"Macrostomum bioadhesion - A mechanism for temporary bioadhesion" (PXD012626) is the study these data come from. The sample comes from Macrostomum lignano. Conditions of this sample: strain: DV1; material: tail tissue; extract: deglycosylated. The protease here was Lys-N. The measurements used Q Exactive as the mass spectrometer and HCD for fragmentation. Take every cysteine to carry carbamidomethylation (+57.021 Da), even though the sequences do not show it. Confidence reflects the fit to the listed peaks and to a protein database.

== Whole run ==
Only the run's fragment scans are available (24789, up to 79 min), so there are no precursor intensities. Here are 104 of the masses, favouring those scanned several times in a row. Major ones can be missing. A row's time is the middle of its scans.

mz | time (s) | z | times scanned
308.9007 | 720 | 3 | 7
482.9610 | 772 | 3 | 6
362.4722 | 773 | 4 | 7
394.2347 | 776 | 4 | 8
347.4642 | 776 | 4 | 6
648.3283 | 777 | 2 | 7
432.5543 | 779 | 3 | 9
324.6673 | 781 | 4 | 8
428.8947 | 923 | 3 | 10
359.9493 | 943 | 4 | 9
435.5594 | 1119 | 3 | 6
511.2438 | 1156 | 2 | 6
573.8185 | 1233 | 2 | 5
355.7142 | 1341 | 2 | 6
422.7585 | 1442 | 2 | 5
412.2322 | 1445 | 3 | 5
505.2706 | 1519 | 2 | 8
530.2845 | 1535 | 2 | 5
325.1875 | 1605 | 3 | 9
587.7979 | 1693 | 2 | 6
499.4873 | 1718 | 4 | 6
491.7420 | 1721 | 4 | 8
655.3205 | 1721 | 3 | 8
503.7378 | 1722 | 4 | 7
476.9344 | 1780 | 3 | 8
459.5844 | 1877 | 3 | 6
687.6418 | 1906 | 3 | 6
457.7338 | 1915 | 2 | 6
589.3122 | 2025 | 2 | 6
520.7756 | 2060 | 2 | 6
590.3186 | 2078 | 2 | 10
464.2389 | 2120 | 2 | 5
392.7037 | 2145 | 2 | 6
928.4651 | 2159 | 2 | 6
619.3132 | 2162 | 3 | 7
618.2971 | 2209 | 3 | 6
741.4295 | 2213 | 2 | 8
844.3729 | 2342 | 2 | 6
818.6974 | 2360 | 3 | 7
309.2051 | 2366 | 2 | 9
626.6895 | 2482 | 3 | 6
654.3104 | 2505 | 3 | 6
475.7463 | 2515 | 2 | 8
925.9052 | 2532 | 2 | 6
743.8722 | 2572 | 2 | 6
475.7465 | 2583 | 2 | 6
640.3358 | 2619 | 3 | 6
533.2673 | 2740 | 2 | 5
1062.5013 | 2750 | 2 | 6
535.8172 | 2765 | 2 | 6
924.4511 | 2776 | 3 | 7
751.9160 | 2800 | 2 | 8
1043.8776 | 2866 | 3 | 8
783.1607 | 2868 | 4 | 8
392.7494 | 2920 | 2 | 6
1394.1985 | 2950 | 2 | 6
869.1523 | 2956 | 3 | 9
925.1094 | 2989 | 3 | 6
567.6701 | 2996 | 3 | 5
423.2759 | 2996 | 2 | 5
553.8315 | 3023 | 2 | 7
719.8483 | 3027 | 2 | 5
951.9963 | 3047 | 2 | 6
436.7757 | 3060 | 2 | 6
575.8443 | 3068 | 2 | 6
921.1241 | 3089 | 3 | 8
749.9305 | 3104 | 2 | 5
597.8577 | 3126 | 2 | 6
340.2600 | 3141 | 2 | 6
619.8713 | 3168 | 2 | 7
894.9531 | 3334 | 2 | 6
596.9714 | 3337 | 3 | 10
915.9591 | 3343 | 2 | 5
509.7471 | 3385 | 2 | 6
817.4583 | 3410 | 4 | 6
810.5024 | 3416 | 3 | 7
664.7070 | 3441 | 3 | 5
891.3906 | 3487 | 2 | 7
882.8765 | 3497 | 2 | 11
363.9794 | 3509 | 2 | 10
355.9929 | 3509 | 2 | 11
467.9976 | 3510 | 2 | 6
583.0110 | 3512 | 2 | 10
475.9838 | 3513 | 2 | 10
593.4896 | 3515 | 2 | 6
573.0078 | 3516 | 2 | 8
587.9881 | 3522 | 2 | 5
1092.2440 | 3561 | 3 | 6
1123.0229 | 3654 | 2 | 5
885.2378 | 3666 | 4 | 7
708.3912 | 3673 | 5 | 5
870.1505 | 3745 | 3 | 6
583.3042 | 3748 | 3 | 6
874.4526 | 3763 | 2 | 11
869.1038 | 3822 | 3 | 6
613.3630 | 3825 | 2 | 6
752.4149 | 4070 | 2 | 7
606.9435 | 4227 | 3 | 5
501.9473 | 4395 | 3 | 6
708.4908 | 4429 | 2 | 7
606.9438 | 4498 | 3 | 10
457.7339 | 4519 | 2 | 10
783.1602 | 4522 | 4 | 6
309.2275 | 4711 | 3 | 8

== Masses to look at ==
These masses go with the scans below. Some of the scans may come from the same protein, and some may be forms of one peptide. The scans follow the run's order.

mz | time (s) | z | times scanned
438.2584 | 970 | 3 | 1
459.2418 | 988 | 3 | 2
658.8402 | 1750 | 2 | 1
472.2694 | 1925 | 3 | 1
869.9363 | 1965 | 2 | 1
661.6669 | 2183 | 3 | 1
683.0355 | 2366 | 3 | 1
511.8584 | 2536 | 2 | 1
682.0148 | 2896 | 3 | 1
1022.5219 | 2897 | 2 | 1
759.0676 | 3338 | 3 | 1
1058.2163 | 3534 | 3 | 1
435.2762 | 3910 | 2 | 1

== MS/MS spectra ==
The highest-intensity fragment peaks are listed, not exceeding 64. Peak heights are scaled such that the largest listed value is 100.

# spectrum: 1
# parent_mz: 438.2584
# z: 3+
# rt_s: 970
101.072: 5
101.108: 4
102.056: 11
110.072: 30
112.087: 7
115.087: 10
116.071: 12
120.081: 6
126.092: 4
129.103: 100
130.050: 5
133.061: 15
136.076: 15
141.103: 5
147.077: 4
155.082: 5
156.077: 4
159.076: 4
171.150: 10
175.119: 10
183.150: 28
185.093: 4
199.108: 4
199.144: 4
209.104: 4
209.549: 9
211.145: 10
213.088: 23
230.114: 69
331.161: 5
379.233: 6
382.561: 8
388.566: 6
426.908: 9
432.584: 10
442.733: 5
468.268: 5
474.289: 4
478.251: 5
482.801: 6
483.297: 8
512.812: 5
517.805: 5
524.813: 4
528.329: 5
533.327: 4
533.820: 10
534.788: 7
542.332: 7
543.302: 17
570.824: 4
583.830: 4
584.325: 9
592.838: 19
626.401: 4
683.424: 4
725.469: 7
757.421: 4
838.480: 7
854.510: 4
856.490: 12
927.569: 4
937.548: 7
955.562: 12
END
Top candidate: KVVERIKETPN
Estimated confidence: 98%
Peak annotations: y2 (230.11), y2-NH3 (213.09), y10^2 (592.84), y9^2 (543.30), y1 (133.06), Imm-E (102.06), prec-NH3^3 (432.58), b9-NH3^2 (533.82), b2-NH3 (211.15), y10-NH3^2 (584.33), b8-NH3^2 (483.30), y9-NH3^2 (534.79), b9^2 (542.33), b6 (725.47), Imm-R-NH3 (112.09), b8-H2O^2 (482.80), y3 (331.16), a1 (101.11), b9-H2O^2 (533.33), y10-H2O^2 (583.83)

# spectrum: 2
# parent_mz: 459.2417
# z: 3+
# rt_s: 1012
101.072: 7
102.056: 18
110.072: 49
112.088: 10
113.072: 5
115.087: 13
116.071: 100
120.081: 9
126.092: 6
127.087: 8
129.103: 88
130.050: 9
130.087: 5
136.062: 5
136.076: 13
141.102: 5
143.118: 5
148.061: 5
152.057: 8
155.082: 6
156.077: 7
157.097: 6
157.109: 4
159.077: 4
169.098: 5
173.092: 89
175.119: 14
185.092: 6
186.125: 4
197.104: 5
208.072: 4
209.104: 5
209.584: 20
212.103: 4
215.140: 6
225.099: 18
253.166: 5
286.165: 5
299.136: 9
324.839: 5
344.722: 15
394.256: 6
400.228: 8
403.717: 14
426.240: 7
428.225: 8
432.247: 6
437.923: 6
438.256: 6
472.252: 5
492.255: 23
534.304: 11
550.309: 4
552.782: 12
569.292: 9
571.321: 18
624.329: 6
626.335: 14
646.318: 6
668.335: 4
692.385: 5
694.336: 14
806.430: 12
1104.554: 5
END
Top candidate: KAAAAHAANPSGGVGP
Estimated confidence: 90%
Peak annotations: y1 (116.07), y2 (173.09), Imm-H (110.07), b9^2 (403.72), b9 (806.43), b13^2 (552.78), int. NPS (299.14), b3-H2O^2 (127.09), y2-H2O (155.08), b8 (692.39), b3-H2O (253.17), b13 (1104.55), b6 (550.31)

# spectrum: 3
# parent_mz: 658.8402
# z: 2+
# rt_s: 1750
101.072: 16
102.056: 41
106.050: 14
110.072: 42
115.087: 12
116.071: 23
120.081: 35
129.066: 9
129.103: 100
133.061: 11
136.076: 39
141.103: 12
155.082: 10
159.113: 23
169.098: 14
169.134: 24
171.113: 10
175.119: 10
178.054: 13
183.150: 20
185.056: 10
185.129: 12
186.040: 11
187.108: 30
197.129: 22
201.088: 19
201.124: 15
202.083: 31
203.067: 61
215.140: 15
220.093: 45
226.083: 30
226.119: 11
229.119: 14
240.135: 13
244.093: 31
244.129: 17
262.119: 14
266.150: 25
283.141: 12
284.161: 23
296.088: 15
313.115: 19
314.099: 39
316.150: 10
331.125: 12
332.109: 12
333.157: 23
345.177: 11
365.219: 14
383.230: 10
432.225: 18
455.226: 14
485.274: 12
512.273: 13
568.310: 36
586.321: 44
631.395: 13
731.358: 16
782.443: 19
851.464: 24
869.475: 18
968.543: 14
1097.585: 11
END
Top candidate: KDQLTPVSVENS
Estimated confidence: 99%
Peak annotations: y2-NH3 (203.07), y2 (220.09), b5 (586.32), Imm-E (102.06), b5-H2O (568.31), y2-H2O (202.08), int. PVS-H2O (266.15), b8-H2O (851.46), int. PVS (284.16), b7 (782.44), b8 (869.48), b2 (244.13), Imm-Q (101.07), y7 (731.36), y1 (106.05), b9 (968.54), int. PVSVE (512.27), b4 (485.27), y3-NH3 (332.11), y3-H2O (331.13), b10 (1097.59), b2-H2O (226.12), int. SVE (316.15), int. PVSV (383.23)

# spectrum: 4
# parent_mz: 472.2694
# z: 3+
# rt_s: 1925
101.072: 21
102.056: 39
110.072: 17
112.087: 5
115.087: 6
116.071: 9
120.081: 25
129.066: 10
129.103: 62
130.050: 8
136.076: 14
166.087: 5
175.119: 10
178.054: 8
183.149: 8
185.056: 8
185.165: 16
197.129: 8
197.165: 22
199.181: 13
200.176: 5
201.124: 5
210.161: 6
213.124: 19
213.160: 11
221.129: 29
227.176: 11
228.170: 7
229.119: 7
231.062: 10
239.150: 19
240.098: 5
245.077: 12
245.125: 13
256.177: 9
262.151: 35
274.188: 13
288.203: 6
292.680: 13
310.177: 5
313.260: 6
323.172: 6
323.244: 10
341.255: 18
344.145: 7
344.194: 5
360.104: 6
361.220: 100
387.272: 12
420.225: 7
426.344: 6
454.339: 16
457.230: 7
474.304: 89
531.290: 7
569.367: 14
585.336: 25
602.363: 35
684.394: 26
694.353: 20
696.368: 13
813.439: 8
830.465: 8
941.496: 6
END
Top candidate: KVLLDDEQIVRS
Estimated confidence: 99%
Peak annotations: y3 (361.22), y4 (474.30), Imm-E (102.06), y5 (602.36), y2 (262.15), b6 (684.39), y5-NH3 (585.34), Imm-Q (101.07), b3 (341.26), int. VL-CO (185.17), b4 (454.34), b5 (569.37), y5-H2O^2 (292.68), int. LL-CO (199.18), y2-NH3 (245.13), int. DE (245.08), int. LL (227.18), int. VL (213.16), int. DD (231.06), b3-H2O (323.24), int. VR (256.18), b7 (813.44), int. LDD (344.15), int. LLDD (457.23), int. LD (229.12), b2 (228.17), b8 (941.50), int. DDE (360.10), a4 (426.34), a3 (313.26), b2-H2O (210.16), y3-NH3 (344.19), Imm-R-NH3 (112.09), int. LD-CO (201.12), a2 (200.18)

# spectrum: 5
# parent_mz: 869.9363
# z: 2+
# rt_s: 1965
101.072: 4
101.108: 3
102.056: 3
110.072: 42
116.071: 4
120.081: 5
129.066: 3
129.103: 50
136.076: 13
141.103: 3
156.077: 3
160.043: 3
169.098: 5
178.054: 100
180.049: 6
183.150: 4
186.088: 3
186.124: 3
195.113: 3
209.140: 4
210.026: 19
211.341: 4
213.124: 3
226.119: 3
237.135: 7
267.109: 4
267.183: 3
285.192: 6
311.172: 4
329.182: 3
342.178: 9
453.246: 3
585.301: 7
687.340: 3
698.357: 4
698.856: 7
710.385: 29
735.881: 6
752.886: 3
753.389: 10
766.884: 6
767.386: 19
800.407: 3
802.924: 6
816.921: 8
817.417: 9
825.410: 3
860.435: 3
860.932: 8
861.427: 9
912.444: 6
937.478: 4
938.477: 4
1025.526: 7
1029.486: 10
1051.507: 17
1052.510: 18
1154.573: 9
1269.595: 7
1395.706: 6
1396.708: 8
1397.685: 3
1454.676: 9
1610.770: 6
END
Top candidate: KGVGQDELSDTRALYS
Estimated confidence: 99%
Peak annotations: y6 (710.39), Imm-Y (136.08), b10 (1029.49), prec-NH3^2 (861.43), b15^2 (817.42), int. GVGQ (342.18), y10 (1154.57), y13 (1454.68), prec-H2O^2 (860.93), y11 (1269.60), b6 (585.30), y9 (1025.53), y15 (1610.77), b14^2 (735.88), y8 (912.44), b3 (285.19), b2-NH3 (169.10), Imm-Q (101.07), a1 (101.11), b2 (186.12), y7 (825.41), b5-NH3 (453.25), Imm-E (102.06), b3-H2O (267.18)

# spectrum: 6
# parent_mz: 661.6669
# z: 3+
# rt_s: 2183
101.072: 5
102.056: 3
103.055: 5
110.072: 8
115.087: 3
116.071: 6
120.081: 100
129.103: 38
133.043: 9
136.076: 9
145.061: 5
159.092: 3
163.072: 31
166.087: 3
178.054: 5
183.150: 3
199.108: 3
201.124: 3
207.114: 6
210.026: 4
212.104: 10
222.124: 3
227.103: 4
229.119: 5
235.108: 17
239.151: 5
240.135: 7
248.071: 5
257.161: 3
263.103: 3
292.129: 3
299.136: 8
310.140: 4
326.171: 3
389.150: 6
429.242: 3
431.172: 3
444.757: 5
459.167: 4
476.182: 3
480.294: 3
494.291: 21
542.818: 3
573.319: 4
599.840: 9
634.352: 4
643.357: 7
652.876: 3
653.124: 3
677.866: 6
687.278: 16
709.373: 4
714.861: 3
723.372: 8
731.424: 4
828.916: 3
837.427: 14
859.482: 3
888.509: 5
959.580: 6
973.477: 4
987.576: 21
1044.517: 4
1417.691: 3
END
Top candidate: KQYGGRVVVPNSCLDFSG
Estimated confidence: 99%
Peak annotations: Imm-F (120.08), y2 (163.07), b9 (987.58), b9^2 (494.29), int. FS (235.11), int. PNSCLD (687.28), b15^2 (837.43), int. PN (212.10), Imm-Y (136.08), Imm-C(cam) (133.04), b11^2 (599.84), int. PNS (299.14), b13^2 (723.37), b12^2 (643.36), b2-NH3 (240.14), int. CLD (389.15), a9 (959.58), int. FS-CO (207.11), b8 (888.51), Imm-Q (101.07), b2-H2O (239.15), b8^2 (444.76), y2-H2O (145.06), int. LD (229.12), int. SC (248.07), y3 (310.14), int. PNSC (459.17), b12-H2O^2 (634.35), b13-NH3^2 (714.86), int. LD-CO (201.12), y3-H2O (292.13), int. DF (263.10), int. SCLD (476.18), b2 (257.16), b10^2 (542.82), b15-NH3^2 (828.92)

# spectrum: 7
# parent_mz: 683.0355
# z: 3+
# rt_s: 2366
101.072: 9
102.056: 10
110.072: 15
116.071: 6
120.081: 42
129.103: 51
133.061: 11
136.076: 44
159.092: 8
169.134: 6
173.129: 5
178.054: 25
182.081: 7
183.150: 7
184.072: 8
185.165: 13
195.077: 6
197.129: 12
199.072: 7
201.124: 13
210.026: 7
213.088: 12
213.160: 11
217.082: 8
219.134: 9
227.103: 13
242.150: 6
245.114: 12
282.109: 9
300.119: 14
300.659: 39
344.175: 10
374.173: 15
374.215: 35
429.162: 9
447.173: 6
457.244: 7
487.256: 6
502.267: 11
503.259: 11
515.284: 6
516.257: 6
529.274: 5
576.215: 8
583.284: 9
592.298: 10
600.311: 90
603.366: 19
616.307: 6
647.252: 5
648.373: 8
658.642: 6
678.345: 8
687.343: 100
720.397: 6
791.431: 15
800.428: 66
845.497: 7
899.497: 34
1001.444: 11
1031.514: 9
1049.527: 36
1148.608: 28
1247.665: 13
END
Top candidate: KSGLEYLGGSGVVLSPEQRA
Estimated confidence: 99%
Peak annotations: y6 (687.34), y5 (600.31), y7 (800.43), Imm-Y (136.08), y5^2 (300.66), b11 (1049.53), y3 (374.22), y8 (899.50), b12 (1148.61), b7 (791.43), int. VL-CO (185.17), b13 (1247.67), int. LS (201.12), int. PE (227.10), int. VL (213.16), y4 (503.26), y6^2 (344.18), Imm-E (102.06), y5-NH3 (583.28), Imm-Q (101.07), b11-H2O (1031.51), b6 (678.35), b5 (515.28), b11-H2O^2 (516.26), int. LS-CO (173.13)

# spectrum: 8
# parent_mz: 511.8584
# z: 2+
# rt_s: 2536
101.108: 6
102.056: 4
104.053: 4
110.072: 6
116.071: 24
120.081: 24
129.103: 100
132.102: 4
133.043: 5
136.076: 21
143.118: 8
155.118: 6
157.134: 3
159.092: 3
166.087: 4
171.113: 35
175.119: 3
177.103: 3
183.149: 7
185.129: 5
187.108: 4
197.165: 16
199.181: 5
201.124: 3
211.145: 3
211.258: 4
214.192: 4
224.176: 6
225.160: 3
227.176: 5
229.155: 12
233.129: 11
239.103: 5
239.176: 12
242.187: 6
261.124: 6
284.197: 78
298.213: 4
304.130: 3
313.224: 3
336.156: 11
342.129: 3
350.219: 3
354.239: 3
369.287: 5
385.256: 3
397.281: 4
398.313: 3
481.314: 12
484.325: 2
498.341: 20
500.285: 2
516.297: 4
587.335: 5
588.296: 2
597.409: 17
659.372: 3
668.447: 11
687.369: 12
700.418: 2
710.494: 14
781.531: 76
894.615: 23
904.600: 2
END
Top candidate: KIAIVPLRL
Estimated confidence: 99%
Peak annotations: int. AIV (284.20), y7 (781.53), y8 (894.62), y4 (498.34), y5 (597.41), y6 (710.49), y4-NH3 (481.31), b2 (242.19), b2-H2O (224.18), a1 (101.11), a2 (214.19), int. IAIV (397.28), y1 (132.10), int. IAI (298.21), b2-NH3 (225.16), b3 (313.22)

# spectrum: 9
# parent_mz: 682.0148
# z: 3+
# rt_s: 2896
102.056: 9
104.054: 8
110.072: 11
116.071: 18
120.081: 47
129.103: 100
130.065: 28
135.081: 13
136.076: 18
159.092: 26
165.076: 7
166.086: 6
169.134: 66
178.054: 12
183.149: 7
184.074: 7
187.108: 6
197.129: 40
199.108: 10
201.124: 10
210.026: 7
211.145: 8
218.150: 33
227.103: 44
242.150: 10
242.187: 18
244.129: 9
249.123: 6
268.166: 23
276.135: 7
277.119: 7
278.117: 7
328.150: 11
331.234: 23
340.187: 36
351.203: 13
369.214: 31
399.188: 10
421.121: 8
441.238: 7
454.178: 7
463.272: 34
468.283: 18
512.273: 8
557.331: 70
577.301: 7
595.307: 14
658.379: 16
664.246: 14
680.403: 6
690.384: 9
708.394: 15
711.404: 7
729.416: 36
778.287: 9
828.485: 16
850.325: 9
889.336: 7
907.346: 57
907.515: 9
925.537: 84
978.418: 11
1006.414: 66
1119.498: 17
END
Top candidate: KDCMEWGVLPVATPEIKA
Estimated confidence: 99%
Peak annotations: y9 (925.54), y5 (557.33), b8 (1006.41), int. PV-CO (169.13), b7 (907.35), b2-NH3 (227.10), int. PV (197.13), y7 (729.42), int. PEI (340.19), y9^2 (463.27), y2 (218.15), int. PVAT (369.21), Imm-W (159.09), y3 (331.23), int. PVA (268.17), int. IK (242.19), int. PEIK (468.28), b9 (1119.50), y6 (658.38), y8 (828.49), b5 (664.25), int. PVATPE (595.31), int. TPE (328.15), a8 (978.42), int. TP (199.11), int. ATPE (399.19), y2-NH3 (201.12), b6 (850.33), b2 (244.13), Imm-E (102.06), int. CME (421.12), int. LP (211.15), Imm-M (104.05), int. TPEI (441.24), b7^2 (454.18), y7-H2O (711.40), b7-H2O (889.34), int. LP-CO (183.15)

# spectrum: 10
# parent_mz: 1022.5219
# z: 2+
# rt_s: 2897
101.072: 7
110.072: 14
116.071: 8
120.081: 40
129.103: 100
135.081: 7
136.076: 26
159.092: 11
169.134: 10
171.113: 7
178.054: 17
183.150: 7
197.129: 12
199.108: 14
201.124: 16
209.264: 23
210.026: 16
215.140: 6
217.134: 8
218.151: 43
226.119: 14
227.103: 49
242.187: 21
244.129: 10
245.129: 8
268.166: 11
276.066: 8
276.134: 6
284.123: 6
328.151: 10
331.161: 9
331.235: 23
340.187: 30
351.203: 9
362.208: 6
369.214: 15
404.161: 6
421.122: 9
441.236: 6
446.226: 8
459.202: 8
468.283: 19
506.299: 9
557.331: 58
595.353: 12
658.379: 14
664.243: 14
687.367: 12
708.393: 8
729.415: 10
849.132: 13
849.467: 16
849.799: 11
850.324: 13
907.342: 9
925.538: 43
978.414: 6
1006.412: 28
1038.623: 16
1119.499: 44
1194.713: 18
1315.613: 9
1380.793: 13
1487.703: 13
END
Same neutral mass as scan 9, in a different charge state and at about the same time. Shared peaks include that scan's b8, b9, y2, y3, y5, y6, y7 and y9.
Top candidate: KDCMEWGVLPVATPEIKA
Estimated confidence: 99%
Peak annotations: y5 (557.33), b2-NH3 (227.10), b9 (1119.50), y2 (218.15), y9 (925.54), int. PEI (340.19), b8 (1006.41), y3 (331.24), int. IK (242.19), int. PEIK (468.28), y12 (1194.71), y2-NH3 (201.12), y10 (1038.62), int. PVAT (369.21), b5 (664.24), b2-H2O (226.12), y6 (658.38), int. TP (199.11), b6 (850.32), y13 (1380.79), b13 (1487.70), int. PV (197.13), Imm-W (159.09), int. PVA (268.17), b2 (244.13), y7 (729.42), int. PV-CO (169.13), int. TPE (328.15), b11 (1315.61), int. CME (421.12), b7 (907.34), int. DC (276.07), int. VA (171.11), b3 (404.16), a8 (978.41), int. TPEI (441.24)

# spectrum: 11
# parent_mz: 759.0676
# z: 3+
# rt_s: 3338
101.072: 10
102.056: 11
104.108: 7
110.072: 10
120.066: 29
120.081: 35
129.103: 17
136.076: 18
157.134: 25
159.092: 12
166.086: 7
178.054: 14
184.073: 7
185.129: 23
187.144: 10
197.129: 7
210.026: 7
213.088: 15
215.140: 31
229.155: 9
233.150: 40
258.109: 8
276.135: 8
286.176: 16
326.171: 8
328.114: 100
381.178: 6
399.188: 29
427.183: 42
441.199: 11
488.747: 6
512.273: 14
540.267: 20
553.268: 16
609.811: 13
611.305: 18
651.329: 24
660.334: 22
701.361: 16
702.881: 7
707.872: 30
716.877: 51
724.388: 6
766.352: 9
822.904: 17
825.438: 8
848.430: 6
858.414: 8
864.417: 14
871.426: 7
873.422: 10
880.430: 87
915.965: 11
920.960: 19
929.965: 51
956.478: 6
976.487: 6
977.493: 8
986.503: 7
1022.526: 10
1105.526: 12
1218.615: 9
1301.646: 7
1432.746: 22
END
Top candidate: KREATDFQELTLPDDVLALT
Estimated confidence: 99%
Peak annotations: int. PDD (328.11), b15^2 (880.43), b12^2 (716.88), b16^2 (929.97), int. PDDV (427.18), y2 (233.15), Imm-F (120.08), y2-H2O (215.14), b12-H2O^2 (707.87), y1 (120.07), int. LA-CO (157.13), b11-H2O^2 (651.33), int. LA (185.13), b11^2 (660.33), b12 (1432.75), int. PDDVL (540.27), b16-H2O^2 (920.96), int. PDDVLA (611.31), y3-H2O (286.18), b9^2 (553.27), b6 (701.36), int. PD (213.09), b10^2 (609.81), b9 (1105.53), int. LPDD (441.20), y1-H2O (102.06), Imm-Q (101.07), b10 (1218.62), int. LPD (326.17), b17-H2O^2 (977.49), y8-H2O (825.44), int. FQ (276.14), int. QE (258.11), b17^2 (986.50), b11-H2O (1301.65), b15-H2O^2 (871.43), b7 (848.43), b8 (976.49), b8^2 (488.75)

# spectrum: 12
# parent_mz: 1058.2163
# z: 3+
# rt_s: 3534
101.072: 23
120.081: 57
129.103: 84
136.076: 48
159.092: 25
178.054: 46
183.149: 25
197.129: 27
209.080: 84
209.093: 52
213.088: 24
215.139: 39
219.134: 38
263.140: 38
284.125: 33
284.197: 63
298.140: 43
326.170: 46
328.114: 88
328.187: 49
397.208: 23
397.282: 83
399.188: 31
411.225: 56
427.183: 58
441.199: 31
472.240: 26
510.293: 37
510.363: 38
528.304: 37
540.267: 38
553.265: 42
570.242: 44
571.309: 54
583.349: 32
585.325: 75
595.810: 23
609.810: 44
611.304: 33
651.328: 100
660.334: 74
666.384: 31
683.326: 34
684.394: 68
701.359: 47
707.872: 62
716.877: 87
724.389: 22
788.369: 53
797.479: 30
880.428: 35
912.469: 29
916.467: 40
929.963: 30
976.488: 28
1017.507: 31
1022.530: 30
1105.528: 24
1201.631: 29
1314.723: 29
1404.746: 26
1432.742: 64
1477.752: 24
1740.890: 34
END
Against scan 11, the neutral mass is about 897.45 Da heavier. The peaks in common include that scan's b9, b9^2, b10^2, b11^2, b12, b12^2, b15^2 and b16^2. Moved by the same mass: that scan's y1 to 1017.51 (y9 here).
Top candidate: KREATDFQELTLPDDVLALTKPLDDEIS
Estimated confidence: 90%
Peak annotations: b11-H2O^2 (651.33), int. PDD (328.11), b12^2 (716.88), int. VLAL (397.28), b11^2 (660.33), b12 (1432.74), int. VLA (284.20), b12-H2O^2 (707.87), int. PDDV (427.18), Imm-F (120.08), y7 (788.37), int. DVL (328.19), b6 (701.36), int. LPD (326.17), b10^2 (609.81), int. PLDDE (570.24), b9^2 (553.27), y8 (916.47), y2 (219.13), int. PDDVL (540.27), b15^2 (880.43), int. PLDDEI (683.33), y16 (1740.89), int. PDDVLA (611.30), y9 (1017.51), int. LPDD (441.20), b16^2 (929.96), y11 (1201.63), y12 (1314.72), b8 (976.49), int. QELT (472.24), a12 (1404.75), b26^2 (1477.75), b9 (1105.53), Imm-Q (101.07)

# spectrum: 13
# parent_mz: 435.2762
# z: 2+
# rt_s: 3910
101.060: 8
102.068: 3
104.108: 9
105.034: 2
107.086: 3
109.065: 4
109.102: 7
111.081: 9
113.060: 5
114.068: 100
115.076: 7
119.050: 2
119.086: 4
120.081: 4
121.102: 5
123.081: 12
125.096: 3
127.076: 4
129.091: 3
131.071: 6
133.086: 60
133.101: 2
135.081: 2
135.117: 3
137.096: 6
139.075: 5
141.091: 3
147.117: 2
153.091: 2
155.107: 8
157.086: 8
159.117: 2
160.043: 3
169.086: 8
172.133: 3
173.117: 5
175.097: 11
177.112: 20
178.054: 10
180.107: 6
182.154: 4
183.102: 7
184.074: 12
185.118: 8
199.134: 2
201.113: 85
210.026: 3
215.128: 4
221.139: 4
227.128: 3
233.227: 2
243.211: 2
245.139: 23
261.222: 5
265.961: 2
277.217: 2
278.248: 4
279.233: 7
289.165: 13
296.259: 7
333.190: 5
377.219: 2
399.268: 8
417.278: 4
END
Top candidate: none found

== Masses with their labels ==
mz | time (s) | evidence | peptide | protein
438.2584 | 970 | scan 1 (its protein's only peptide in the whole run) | KVVERIKETPN | PDZ domain-containing protein (A0A267DHF9) (rests on one peptide)
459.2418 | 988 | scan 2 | KAAAAHAANPSGGVGP | SH3 domain-containing protein (A0A267G676)
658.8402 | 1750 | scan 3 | KDQLTPVSVENS | F-actin-capping protein subunit alpha (A0A1I8HJ05)
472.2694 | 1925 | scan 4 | KVLLDDEQIVRS | F-actin-capping protein subunit alpha (A0A1I8HJ05)
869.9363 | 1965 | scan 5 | KGVGQDELSDTRALYS | Radial spoke head protein 9 homolog (A0A267DYK0)
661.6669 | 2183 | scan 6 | KQYGGRVVVPNSCLDFSG | SH3 domain-containing protein (A0A267G676)
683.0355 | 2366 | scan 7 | KSGLEYLGGSGVVLSPEQRA | Radial spoke head protein 9 homolog (A0A267DYK0)
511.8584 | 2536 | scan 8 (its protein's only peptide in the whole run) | KIAIVPLRL | SEA domain-containing protein (A0A267FWN5) (rests on one peptide)
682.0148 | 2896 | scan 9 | KDCMEWGVLPVATPEIKA | Radial spoke head protein 9 homolog (A0A267DYK0)
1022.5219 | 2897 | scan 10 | KDCMEWGVLPVATPEIKA | Radial spoke head protein 9 homolog (A0A267DYK0)
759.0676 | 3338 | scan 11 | KREATDFQELTLPDDVLALT | F-actin-capping protein subunit alpha (A0A1I8HJ05)
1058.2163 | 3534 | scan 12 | KREATDFQELTLPDDVLALTKPLDDEIS | F-actin-capping protein subunit alpha (A0A1I8HJ05)
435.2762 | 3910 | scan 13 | no label | -

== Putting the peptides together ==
- Scans 2 and 6: 2 peptides of SH3 domain-containing protein (BOX15_Mlig012381g1, A0A267G676). These scans cover residues 98-131 of its 393 residues.
- Scans 3, 4, 11 and 12: 4 peptides of F-actin-capping protein subunit alpha (A0A1I8HJ05). These scans cover residues 34-45, 56-67 and 99-126 of its 295 residues.
- Scans 5, 7, 9 and 10: 3 peptides of Radial spoke head protein 9 homolog (BOX15_Mlig004717g1, A0A267DYK0). These scans cover residues 13-32 and 67-100 of its 283 residues.